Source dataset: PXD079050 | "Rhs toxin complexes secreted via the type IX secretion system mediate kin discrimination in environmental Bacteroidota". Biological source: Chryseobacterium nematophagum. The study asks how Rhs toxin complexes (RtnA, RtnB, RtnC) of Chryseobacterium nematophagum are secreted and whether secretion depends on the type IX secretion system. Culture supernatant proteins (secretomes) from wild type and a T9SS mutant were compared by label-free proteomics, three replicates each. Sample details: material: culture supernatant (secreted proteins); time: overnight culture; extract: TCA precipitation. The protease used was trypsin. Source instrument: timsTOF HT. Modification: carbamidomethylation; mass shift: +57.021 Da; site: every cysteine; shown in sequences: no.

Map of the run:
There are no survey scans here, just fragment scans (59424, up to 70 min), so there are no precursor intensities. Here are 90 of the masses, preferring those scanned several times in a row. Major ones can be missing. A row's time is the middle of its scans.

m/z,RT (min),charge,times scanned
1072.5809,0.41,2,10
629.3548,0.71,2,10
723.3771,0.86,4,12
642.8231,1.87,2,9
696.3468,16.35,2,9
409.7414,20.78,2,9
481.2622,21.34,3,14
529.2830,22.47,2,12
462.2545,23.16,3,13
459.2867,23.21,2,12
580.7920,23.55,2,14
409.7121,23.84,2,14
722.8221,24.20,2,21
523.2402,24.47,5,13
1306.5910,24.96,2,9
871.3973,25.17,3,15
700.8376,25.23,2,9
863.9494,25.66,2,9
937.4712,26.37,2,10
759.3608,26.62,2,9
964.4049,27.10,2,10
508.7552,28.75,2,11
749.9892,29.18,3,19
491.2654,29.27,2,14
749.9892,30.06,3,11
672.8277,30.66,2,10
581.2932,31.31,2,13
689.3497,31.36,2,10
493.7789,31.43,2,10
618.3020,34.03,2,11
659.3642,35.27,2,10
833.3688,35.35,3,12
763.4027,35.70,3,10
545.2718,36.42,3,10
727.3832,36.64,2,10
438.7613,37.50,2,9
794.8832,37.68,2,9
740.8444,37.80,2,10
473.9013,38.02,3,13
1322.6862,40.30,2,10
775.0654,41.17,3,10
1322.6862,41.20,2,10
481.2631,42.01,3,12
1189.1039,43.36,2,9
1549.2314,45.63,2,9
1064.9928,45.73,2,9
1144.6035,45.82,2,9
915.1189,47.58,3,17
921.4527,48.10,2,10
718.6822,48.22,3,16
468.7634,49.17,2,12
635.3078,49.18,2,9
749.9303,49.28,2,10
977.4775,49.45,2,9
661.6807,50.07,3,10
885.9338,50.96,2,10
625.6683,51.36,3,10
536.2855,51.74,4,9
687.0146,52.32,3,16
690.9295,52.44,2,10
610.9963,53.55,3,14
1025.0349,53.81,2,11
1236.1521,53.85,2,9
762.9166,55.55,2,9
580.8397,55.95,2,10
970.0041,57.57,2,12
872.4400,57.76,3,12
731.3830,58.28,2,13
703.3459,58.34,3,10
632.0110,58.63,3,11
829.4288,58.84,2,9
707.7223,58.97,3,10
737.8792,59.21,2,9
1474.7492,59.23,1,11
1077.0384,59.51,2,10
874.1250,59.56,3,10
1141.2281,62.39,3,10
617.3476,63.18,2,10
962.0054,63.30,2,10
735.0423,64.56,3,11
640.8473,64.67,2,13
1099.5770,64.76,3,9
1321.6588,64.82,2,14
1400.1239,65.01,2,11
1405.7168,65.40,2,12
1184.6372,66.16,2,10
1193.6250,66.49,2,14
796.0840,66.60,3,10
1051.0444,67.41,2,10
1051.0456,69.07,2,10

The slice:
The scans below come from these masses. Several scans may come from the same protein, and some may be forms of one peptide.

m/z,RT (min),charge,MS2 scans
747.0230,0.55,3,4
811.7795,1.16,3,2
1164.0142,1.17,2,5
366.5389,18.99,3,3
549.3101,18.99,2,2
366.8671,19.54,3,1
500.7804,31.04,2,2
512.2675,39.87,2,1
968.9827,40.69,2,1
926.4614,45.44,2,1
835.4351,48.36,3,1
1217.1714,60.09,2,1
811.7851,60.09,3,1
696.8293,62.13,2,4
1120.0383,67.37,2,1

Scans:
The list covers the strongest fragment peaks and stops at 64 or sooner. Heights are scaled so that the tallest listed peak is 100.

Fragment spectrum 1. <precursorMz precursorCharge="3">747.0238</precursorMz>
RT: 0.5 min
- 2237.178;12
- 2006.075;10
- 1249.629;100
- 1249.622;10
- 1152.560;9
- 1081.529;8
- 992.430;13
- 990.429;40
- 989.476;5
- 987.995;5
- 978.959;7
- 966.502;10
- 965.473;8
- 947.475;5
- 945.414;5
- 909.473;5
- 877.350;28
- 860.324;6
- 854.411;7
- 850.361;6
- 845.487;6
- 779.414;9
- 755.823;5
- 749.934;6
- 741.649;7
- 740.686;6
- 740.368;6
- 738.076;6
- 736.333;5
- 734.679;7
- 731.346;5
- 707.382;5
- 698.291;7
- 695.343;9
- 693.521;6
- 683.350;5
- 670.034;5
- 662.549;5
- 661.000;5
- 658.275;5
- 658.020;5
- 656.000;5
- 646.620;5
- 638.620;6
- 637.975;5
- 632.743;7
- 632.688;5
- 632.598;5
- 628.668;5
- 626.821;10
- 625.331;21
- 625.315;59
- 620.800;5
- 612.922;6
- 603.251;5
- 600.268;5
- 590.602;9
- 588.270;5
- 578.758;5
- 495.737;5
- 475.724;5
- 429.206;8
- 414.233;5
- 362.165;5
Ranking:
1. QHYDFGELPWGEFMEILK: 90%
Protein: 1,2-phenylacetyl-CoA epoxidase subunit A (D1632_04560, A0A3M7LD54)
Annotated peaks:
y10++	625.315
b7-NH3	860.324
b7	877.350
y7	909.473
y8	966.502
y16-NH3++	978.959
b8	990.429
y9	1152.560
y10	1249.629

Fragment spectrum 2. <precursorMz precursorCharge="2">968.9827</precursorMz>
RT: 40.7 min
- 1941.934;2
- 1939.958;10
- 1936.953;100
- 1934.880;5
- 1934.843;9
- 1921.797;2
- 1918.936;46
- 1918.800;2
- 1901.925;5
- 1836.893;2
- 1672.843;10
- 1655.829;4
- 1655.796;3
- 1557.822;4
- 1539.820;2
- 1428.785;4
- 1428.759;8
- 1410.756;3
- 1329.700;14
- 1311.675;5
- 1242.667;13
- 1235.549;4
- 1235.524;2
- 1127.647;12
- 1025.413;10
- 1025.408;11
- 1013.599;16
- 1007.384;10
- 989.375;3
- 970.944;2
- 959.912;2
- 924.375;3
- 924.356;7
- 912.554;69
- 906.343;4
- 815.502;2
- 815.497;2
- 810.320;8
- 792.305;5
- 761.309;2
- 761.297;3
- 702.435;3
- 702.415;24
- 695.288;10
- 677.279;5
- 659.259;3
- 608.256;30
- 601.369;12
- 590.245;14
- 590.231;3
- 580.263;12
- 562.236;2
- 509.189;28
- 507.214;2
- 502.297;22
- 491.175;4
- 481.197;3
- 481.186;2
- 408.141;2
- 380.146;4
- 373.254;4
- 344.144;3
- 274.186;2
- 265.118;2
Ranking:
1. TYDEVSDNTPITVEVVR: 99%
Protein: Cytochrome c domain-containing protein (D1632_17150, A0A3M7L613)
Annotated peaks:
b2	265.118
y2	274.186
DEV internal	344.144
y3	373.254
b3	380.146
YDE internal	408.141
a4	481.197
b4-H2O	491.175
y4	502.297
b4	509.189
a5	580.263
b5-H2O	590.245
y5	601.369
b5	608.256
b6-H2O	677.279
b6	695.288
y6	702.415
b7-H2O	792.305
b7	810.320
y7	815.497
b8-H2O	906.343
y8	912.554
b8	924.356
b9-H2O	1007.384
y9	1013.599
b9	1025.408
y10	1127.647
b11	1235.549
y11	1242.667
y12-H2O	1311.675
y12	1329.700
y13-H2O	1410.756
y13	1428.759
y14-H2O	1539.820
y14	1557.822
y15-NH3	1655.829
y15	1672.843
precursor	1936.953

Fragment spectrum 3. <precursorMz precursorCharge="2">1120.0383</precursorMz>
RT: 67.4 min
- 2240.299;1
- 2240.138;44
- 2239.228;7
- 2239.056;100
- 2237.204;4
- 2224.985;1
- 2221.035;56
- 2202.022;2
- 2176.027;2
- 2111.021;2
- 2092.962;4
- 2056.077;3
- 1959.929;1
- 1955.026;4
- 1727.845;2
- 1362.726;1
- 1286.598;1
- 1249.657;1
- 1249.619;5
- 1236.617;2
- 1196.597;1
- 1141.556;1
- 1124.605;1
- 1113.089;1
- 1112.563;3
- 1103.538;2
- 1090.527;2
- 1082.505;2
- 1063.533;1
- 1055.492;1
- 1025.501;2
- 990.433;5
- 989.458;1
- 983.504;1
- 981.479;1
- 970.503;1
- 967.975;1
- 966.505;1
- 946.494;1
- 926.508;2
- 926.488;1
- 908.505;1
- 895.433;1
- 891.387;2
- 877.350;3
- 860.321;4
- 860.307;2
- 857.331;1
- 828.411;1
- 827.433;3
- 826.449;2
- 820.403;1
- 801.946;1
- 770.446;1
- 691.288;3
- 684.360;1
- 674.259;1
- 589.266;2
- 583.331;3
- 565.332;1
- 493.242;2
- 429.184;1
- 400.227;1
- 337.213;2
Same neutral mass as scan 1, in a different charge state, but 67 min later. Shared peaks include scan 1's b7, b8, y8 and y10.
Ranking:
1. QHYDFGELPWGEFMEILK: 90%
Protein: 1,2-phenylacetyl-CoA epoxidase subunit A (D1632_04560, A0A3M7LD54)
Annotated peaks:
b3	429.184
b5-NH3	674.259
b5	691.288
b7-NH3	860.321
b7	877.350
y8	966.505
b8	990.433
y10	1249.619
y11	1362.726
b17	2092.962
y17	2111.021
precursor	2239.056

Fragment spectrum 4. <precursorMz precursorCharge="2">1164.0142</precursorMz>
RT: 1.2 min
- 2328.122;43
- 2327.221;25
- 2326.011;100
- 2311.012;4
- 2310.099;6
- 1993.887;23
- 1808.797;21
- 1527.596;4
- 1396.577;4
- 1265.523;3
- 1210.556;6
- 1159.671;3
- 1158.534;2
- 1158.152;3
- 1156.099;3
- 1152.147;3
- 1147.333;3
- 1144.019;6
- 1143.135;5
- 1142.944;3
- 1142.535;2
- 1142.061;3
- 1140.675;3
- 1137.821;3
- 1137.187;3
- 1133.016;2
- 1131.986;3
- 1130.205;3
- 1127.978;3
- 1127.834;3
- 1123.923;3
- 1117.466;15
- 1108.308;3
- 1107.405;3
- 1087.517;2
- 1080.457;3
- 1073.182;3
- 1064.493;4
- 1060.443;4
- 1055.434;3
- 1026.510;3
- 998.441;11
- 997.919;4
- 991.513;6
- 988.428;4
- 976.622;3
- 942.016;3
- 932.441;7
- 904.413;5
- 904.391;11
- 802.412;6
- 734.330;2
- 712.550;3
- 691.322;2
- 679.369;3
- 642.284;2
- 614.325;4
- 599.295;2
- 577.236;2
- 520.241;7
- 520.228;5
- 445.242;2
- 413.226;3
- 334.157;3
Ranking:
1. FWWPALMMFGPNDDSSPNSK: 90%
Protein: 1,2-phenylacetyl-CoA epoxidase subunit A (D1632_04560, A0A3M7LD54)
Annotated peaks:
b2	334.157
y4	445.242
b3	520.228
y7	734.330
y17++	904.413
b7	932.441
y18-H2O++	988.428
y10	1060.443
y11	1117.466
b9	1210.556
y18	1993.887

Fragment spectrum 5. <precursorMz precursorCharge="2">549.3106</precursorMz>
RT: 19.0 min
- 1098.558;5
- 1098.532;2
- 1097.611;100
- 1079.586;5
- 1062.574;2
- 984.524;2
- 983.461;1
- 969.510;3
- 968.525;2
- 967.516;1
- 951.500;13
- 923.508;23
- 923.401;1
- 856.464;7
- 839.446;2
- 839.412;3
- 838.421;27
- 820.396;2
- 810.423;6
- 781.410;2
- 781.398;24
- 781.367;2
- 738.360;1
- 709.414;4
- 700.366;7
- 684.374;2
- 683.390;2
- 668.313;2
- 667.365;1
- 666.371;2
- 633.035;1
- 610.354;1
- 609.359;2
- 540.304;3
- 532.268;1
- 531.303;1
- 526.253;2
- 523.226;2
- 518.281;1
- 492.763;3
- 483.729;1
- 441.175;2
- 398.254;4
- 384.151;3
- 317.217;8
Ranking:
1. IQRPNGDGLK: 99%
Protein: Cytochrome c domain-containing protein (D1632_17150, A0A3M7L613)
Annotated peaks:
y3	317.217
PNGD internal	384.151
b3	398.254
PNGDG internal	441.175
y9++	492.763
precursor-H2O++	540.304
b6	666.371
y7	700.366
b7	781.398
a8	810.423
b8-H2O	820.396
b8	838.421
y8-NH3	839.446
y8	856.464
a9	923.508
b9	951.500
y9	984.524
precursor	1097.611

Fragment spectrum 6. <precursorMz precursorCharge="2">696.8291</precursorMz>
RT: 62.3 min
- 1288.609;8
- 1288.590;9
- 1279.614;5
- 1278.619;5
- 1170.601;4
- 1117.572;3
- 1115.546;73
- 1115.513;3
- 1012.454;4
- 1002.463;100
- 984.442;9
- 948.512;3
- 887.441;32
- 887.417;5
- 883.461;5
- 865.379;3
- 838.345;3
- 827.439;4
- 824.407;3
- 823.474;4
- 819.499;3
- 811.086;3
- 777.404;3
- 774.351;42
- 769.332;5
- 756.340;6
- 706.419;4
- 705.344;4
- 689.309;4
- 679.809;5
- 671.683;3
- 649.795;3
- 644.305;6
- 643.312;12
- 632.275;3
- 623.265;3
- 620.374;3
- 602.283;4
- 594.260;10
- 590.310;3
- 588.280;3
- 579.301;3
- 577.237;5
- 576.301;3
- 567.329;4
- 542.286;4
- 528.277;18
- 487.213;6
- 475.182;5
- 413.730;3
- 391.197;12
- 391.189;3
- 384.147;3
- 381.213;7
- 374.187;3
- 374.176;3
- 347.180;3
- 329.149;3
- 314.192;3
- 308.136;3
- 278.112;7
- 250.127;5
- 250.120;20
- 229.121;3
Ranking:
1. NYIDLMDFFSK: 99%
Protein: Phospholipase (D1632_14370, A0A3M7LBD1)
Annotated peaks:
ID internal	229.121
a2	250.120
b2	278.112
b3-NH3	374.176
y3	381.213
b3	391.197
y4	528.277
b5-NH3	602.283
y5	643.312
y6-H2O	756.340
y6	774.351
b7	865.379
y7	887.441
y8-H2O	984.442
y8	1002.463
b8	1012.454
y9	1115.546
y10	1278.619
y10 isotope	1279.614

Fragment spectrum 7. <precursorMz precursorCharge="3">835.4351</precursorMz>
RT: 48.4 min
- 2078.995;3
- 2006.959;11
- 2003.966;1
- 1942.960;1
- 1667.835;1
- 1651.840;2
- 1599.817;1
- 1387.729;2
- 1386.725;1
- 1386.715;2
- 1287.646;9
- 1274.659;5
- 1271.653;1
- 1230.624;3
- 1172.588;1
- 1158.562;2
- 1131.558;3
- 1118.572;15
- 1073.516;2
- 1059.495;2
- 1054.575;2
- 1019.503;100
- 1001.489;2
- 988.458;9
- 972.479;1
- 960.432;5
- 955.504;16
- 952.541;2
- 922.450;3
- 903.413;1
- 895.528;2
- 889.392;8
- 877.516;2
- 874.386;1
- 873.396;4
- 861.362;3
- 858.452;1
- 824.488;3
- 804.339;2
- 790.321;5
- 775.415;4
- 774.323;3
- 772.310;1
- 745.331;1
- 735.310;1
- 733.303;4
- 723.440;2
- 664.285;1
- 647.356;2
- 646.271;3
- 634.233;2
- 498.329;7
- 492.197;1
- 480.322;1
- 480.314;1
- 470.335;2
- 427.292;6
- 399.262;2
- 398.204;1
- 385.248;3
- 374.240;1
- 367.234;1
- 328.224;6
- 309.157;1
Ranking:
1. QISQHAHSEIVGMLPEANWISR picked at isotope +1: 50%
2. FLVM[+15.9949]SETAYKSLQTDQVSAIEK: 5%
Protein: 1,2-phenylacetyl-CoA epoxidase subunit A (D1632_04560, A0A3M7LD54), if the peptide is right
Annotated peaks (first sequence):
y8	972.479
b10	1131.558
b11	1230.624
b12	1287.646
b18	1942.960

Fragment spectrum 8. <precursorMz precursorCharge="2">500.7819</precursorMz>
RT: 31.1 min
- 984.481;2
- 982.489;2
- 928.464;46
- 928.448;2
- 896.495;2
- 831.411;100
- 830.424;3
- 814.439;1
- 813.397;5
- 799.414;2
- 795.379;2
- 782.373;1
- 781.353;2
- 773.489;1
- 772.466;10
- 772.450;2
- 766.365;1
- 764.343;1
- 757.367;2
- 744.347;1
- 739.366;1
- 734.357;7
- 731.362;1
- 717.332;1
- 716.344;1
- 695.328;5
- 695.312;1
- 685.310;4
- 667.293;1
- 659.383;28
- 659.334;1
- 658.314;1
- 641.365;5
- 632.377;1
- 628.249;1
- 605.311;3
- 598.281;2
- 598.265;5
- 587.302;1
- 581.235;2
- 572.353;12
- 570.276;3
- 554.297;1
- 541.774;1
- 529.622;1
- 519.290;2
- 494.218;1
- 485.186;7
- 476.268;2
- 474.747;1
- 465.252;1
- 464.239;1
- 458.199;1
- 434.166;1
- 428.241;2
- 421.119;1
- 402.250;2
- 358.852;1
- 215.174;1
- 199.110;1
Ranking:
1. NNISGILNR: 98%
Protein: Cytochrome c domain-containing protein (D1632_17150, A0A3M7L613)
Annotated peaks:
y3	402.250
y5	572.353
y6-H2O	641.365
y6	659.383
y7	772.466

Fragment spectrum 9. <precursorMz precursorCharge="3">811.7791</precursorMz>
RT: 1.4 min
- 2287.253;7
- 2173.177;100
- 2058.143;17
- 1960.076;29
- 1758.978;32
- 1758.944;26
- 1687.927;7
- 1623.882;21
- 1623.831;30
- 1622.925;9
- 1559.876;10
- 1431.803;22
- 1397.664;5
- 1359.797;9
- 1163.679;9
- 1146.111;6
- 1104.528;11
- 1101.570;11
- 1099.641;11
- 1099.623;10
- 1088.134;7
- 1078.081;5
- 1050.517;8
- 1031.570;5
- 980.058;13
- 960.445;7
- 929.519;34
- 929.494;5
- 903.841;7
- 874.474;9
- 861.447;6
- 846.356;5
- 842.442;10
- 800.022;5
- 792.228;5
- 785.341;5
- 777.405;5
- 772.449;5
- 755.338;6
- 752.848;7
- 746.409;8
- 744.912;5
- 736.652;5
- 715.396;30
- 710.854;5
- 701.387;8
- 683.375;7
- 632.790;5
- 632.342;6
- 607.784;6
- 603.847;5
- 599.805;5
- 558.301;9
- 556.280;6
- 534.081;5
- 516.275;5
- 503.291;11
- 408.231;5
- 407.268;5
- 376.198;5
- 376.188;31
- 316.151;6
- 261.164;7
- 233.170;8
Ranking:
1. FIDVTVAQAEFLGLTIPDKDLK: 99%
Protein: 1,2-phenylacetyl-CoA epoxidase subunit A (D1632_04560, A0A3M7LD54)
Annotated peaks:
b2	261.164
DVT internal	316.151
b3	376.188
b5-H2O	558.301
y6	715.396
y13++	744.912
b7	746.409
b8	874.474
y8	929.519
y18++	980.058
y20-H2O++	1078.081
y10	1099.641
y12	1359.797
y14	1559.876
y15	1687.927
y16	1758.978
y19	2058.143
y20	2173.177
b21	2287.253

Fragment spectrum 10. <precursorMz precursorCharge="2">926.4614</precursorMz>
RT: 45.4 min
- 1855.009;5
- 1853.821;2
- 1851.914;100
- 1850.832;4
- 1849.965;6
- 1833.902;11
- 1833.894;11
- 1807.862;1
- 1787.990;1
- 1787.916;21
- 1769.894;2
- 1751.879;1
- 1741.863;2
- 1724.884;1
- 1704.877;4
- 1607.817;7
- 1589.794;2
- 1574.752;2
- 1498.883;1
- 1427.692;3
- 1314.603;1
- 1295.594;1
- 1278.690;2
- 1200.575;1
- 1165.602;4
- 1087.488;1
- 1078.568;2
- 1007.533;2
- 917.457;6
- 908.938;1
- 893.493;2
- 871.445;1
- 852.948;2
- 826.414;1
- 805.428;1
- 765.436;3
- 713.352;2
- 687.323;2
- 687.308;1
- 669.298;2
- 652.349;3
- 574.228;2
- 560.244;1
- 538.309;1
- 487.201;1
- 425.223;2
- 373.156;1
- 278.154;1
Ranking:
1. M[+15.9949]PQGGSLSANQINLFMK: 99%
Protein: Cytochrome c domain-containing protein (D1632_17150, A0A3M7L613)
Annotated peaks:
y2	278.154
b3	373.156
y3	425.223
b5	487.201
y4	538.309
b6	574.228
y5	652.349
b7-H2O	669.298
b7	687.308
y6	765.436
y16++	852.948
y7	893.493
precursor-H2O++	917.457
y8	1007.533
y9	1078.568
b11	1087.488
y10	1165.602
b12	1200.575
y11	1278.690
b13	1314.603
b14	1427.692
b15	1574.752
y15-H2O	1589.794
y15	1607.817
y16	1704.877
precursor	1851.914

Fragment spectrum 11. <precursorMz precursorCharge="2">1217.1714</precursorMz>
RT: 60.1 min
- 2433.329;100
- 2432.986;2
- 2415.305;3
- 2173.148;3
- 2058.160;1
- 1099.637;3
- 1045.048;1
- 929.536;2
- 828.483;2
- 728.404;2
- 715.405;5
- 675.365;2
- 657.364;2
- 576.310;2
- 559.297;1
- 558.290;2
Same neutral mass as scan 9, at another charge, but 59 min later. The peaks in common include that scan's y6, y8, y10, y19 and y20.
Ranking:
1. FIDVTVAQAEFLGLTIPDKDLK: 90%
Protein: 1,2-phenylacetyl-CoA epoxidase subunit A (D1632_04560, A0A3M7LD54)
Annotated peaks:
b5-H2O	558.290
b5-H2O isotope	559.297
b5	576.310
b6-H2O	657.364
b6	675.365
y6	715.405
b7-H2O	728.404
y7	828.483
y8	929.536
y10	1099.637
y19	2058.160
y20	2173.148
precursor	2433.329

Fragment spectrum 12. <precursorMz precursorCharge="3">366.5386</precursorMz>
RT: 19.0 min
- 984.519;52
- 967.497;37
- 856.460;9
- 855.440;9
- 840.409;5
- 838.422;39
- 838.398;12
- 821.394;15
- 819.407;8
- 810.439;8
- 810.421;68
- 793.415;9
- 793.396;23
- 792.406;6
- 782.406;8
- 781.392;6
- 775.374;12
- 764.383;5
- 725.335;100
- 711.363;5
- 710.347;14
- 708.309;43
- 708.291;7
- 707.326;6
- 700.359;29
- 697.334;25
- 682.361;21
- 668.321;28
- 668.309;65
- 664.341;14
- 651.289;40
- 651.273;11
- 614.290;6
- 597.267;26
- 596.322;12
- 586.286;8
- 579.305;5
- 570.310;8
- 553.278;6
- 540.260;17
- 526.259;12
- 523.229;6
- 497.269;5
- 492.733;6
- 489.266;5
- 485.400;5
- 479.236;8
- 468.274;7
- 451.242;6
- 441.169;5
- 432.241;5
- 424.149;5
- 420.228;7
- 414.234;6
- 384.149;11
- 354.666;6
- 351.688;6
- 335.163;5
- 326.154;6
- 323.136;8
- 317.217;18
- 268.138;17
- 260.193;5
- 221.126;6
The same neutral mass as scan 5, at another charge and at about the same time. Shared peaks include that scan's b7, b8, y3, y7, y8 and y9.
Ranking:
1. IQRPNGDGLK: 99%
Protein: Cytochrome c domain-containing protein (D1632_17150, A0A3M7L613)
Annotated peaks:
y2	260.193
y3	317.217
PNGD internal	384.149
y4-H2O	414.234
y4	432.241
PNGDG internal	441.169
y5	489.266
y6-NH3	586.286
y7	700.359
b7	781.392
a8	810.421
b8-NH3	821.394
b8	838.422
y8	856.460
y9-NH3	967.497
y9	984.519

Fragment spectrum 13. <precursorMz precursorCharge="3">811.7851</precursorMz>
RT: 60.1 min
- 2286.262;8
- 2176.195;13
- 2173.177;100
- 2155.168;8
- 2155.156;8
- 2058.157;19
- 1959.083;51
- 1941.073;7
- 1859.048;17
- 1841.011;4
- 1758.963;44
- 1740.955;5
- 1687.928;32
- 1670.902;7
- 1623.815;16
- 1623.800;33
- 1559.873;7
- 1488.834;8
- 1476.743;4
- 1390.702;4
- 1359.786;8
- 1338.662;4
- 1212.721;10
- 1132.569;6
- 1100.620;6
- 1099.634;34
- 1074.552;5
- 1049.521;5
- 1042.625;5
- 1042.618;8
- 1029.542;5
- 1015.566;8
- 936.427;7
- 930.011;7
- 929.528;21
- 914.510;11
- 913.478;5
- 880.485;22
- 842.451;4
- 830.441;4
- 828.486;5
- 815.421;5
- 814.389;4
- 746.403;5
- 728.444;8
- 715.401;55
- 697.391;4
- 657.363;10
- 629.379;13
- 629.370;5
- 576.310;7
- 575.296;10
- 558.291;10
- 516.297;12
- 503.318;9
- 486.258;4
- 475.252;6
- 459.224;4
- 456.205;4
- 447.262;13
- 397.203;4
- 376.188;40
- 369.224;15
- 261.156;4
The same neutral mass as scan 11, in a different charge state and at about the same time. The peaks in common include that scan's b5, y6, y7, y8, y10, y19 and y20.
Ranking:
1. FIDVTVAQAEFLGLTIPDKDLK: 99%
Protein: 1,2-phenylacetyl-CoA epoxidase subunit A (D1632_04560, A0A3M7LD54)
Annotated peaks:
b2	261.156
b3	376.188
a4	447.262
b4	475.252
y4	503.318
b5-H2O	558.291
b5	576.310
b6-H2O	657.363
y6-H2O	697.391
y6	715.401
b7	746.403
y7	828.486
y8	929.528
y9	1042.618
b10	1074.552
y10	1099.634
y11	1212.721
y12	1359.786
y13	1488.834
y14	1559.873
y15-NH3	1670.902
y15	1687.928
y16-H2O	1740.955
y16	1758.963
y17-NH3	1841.011
y18-H2O	1941.073
y18	1959.083
y19	2058.157
y20-H2O	2155.168
y20	2173.177
y21	2286.262

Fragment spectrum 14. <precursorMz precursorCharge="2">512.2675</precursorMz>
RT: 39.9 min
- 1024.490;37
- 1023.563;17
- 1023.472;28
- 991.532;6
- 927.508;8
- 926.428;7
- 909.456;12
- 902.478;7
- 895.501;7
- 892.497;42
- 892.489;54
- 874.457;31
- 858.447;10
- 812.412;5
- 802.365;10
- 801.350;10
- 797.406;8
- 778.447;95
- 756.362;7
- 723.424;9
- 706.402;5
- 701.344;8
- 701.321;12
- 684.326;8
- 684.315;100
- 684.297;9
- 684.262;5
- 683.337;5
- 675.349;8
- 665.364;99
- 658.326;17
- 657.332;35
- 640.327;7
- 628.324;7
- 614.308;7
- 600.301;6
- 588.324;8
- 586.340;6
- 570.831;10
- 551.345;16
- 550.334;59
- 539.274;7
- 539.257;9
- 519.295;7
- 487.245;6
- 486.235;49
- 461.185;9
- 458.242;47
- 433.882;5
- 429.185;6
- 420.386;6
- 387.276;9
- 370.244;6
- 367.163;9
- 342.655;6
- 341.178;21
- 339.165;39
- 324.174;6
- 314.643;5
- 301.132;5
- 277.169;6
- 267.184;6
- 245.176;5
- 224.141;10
Ranking:
1. MNIDYLVR: 99%
Protein: Phospholipase (D1632_14370, A0A3M7LBD1)
Annotated peaks:
y3-NH3	370.244
y3	387.276
y4	550.334
y5	665.364
y6	778.447
y7	892.489

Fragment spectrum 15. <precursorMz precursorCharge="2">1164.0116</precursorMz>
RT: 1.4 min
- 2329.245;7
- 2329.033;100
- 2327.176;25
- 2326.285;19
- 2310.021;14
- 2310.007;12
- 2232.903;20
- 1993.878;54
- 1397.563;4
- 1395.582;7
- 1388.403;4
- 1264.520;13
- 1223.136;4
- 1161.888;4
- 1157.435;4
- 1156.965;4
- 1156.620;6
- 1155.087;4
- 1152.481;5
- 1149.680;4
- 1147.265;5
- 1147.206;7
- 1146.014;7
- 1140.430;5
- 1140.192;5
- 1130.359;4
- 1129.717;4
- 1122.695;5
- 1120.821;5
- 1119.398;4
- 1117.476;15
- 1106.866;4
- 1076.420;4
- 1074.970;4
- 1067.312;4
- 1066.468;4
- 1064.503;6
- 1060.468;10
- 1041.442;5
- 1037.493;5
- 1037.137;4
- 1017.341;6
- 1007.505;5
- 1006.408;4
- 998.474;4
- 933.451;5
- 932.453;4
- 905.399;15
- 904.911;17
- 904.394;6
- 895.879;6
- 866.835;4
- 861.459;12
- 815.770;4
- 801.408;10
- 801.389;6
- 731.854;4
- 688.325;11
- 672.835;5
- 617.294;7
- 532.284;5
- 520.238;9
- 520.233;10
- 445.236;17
The same precursor as scan 4 and at about the same time. The peaks in common include that scan's b3, b7, y4, y11, y17++ and y18.
Ranking:
1. FWWPALMMFGPNDDSSPNSK: 99%
Protein: 1,2-phenylacetyl-CoA epoxidase subunit A (D1632_04560, A0A3M7LD54)
Annotated peaks:
y4	445.236
b3	520.233
b4	617.294
b5	688.325
b6	801.408
y17-NH3++	895.879
y17++	904.394
b7	932.453
b7 isotope	933.451
y10	1060.468
y11	1117.476
y12	1264.520
y13	1395.582
y18	1993.878

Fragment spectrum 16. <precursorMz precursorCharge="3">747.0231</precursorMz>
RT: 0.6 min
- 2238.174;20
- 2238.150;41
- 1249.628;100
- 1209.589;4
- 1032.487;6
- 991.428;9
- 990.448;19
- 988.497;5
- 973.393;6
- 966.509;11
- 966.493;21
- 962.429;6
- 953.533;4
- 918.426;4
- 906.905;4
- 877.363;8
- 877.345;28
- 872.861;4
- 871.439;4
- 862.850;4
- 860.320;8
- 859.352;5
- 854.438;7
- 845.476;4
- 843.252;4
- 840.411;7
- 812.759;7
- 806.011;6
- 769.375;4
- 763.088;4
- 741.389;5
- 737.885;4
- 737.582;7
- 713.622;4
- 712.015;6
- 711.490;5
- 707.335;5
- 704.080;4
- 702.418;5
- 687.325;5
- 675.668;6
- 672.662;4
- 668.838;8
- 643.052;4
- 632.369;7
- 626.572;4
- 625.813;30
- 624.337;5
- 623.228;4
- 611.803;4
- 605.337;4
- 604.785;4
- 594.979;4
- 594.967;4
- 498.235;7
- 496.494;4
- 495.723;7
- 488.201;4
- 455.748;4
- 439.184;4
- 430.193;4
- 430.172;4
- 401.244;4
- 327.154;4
The same precursor as scan 1 and at about the same time. Recurring here: that scan's b7, b8, y8 and y10.
Ranking:
1. QHYDFGELPWGEFMEILK: 60%
Protein: 1,2-phenylacetyl-CoA epoxidase subunit A (D1632_04560, A0A3M7LD54), if the peptide is right
Annotated peaks:
b7-H2O++	430.172
b7++	439.184
b8++	495.723
b7-H2O	859.352
b7-NH3	860.320
b7	877.345
y8	966.493
b8-NH3	973.393
b8	990.448
y10	1249.628

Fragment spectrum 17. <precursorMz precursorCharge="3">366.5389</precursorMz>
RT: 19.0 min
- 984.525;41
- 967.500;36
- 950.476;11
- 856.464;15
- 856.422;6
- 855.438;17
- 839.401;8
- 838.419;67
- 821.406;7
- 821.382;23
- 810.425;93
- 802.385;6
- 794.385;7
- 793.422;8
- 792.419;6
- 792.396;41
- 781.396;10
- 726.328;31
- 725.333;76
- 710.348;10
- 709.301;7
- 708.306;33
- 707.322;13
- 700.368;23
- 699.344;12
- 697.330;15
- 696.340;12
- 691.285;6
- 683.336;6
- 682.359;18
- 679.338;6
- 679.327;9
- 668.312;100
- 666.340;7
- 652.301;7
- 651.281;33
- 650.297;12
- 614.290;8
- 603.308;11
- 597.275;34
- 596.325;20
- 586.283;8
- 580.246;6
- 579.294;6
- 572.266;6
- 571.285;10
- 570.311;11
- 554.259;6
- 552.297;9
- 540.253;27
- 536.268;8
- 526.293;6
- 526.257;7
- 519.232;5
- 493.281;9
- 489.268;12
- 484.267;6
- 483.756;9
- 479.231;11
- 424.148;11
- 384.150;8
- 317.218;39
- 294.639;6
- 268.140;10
Same precursor as scan 12 and at about the same time. Shared peaks include that scan's b7, b8, y3, y5, y7, y8 and y9.
Ranking:
1. IQRPNGDGLK: 99%
Protein: Cytochrome c domain-containing protein (D1632_17150, A0A3M7L613)
Annotated peaks:
y3	317.218
PNGD internal	384.150
y9-H2O++	483.756
y5	489.268
PNGDGL internal	554.259
y6-NH3	586.283
y6	603.308
y7-H2O	682.359
y7-NH3	683.336
y7	700.368
b7	781.396
a8	810.425
b8	838.419
y8	856.464
y9-NH3	967.500
y9	984.525

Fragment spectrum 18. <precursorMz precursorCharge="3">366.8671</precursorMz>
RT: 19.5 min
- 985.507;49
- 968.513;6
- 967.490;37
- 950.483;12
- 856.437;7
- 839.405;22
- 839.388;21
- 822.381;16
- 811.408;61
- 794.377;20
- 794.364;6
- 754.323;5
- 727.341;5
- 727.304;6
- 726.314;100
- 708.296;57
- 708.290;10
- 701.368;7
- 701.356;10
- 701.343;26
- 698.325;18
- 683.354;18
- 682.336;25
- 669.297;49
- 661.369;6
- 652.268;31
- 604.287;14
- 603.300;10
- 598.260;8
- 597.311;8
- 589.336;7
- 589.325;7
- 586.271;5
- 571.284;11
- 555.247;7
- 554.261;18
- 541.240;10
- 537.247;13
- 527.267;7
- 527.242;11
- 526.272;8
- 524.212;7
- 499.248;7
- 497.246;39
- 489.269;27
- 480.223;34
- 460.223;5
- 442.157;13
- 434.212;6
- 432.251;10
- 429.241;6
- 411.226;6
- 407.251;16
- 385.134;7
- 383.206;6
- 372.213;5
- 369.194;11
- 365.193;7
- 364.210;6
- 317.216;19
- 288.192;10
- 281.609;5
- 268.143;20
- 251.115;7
Compared with scan 5, the neutral mass is about 0.97 Da heavier. Recurring here: scan 5's y3. Shifted by that mass: scan 5's b8 to 839.405, y7 to 701.343, y9 to 985.507.
Ranking:
1. IQRPN[+0.9840]GDGLK: 95%
Protein: Cytochrome c domain-containing protein (D1632_17150, A0A3M7L613)
Annotated peaks:
y3	317.216
PN[+0.9840]GD internal	385.134
y4	432.251
PN[+0.9840]GDG internal	442.157
y5	489.269
QRPN[+0.9840] internal	497.246
y6	604.287
y7	701.343
a8	811.408
b8-NH3	822.381
b8	839.405
y9-H2O	967.490
y9	985.507

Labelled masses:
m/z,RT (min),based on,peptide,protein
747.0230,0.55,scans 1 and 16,QHYDFGELPWGEFMEILK,"1,2-phenylacetyl-CoA epoxidase subunit A (A0A3M7LD54)"
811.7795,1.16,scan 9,FIDVTVAQAEFLGLTIPDKDLK,"1,2-phenylacetyl-CoA epoxidase subunit A (A0A3M7LD54)"
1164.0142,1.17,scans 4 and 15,FWWPALMMFGPNDDSSPNSK,"1,2-phenylacetyl-CoA epoxidase subunit A (A0A3M7LD54)"
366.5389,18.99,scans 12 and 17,IQRPNGDGLK,Cytochrome c domain-containing protein (A0A3M7L613)
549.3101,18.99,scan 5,IQRPNGDGLK,Cytochrome c domain-containing protein (A0A3M7L613)
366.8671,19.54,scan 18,IQRPN[+0.9840]GDGLK,Cytochrome c domain-containing protein (A0A3M7L613)
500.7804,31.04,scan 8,NNISGILNR,Cytochrome c domain-containing protein (A0A3M7L613)
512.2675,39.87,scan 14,MNIDYLVR,Phospholipase (A0A3M7LBD1)
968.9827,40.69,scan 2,TYDEVSDNTPITVEVVR,Cytochrome c domain-containing protein (A0A3M7L613)
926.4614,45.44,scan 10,M[+15.9949]PQGGSLSANQINLFMK,Cytochrome c domain-containing protein (A0A3M7L613)
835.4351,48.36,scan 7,QISQHAHSEIVGMLPEANWISR picked at isotope +1 (uncertain),"1,2-phenylacetyl-CoA epoxidase subunit A (A0A3M7LD54), if the peptide is right"
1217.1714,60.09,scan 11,FIDVTVAQAEFLGLTIPDKDLK,"1,2-phenylacetyl-CoA epoxidase subunit A (A0A3M7LD54)"
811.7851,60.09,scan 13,FIDVTVAQAEFLGLTIPDKDLK,"1,2-phenylacetyl-CoA epoxidase subunit A (A0A3M7LD54)"
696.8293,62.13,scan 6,NYIDLMDFFSK,Phospholipase (A0A3M7LBD1)
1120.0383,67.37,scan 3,QHYDFGELPWGEFMEILK,"1,2-phenylacetyl-CoA epoxidase subunit A (A0A3M7LD54)"

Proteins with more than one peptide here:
- Scans 1, 3, 4, 9, 11, 13 and 15: 3 peptides of 1,2-phenylacetyl-CoA epoxidase subunit A (D1632_04560, A0A3M7LD54). These scans cover residues 191-210, 229-250 and 256-273 of its 312 residues. Scans 7 and 16 may belong here too.
- Scans 2, 5, 8, 10, 12, 17 and 18: 4 peptides of Cytochrome c domain-containing protein (D1632_17150, A0A3M7L613). These scans cover residues 33-49 and 85-120 of its 129 residues.
- Scans 6 and 14: 2 peptides of Phospholipase (D1632_14370, A0A3M7LBD1). These scans cover residues 1-8 and 202-212 of its 212 residues.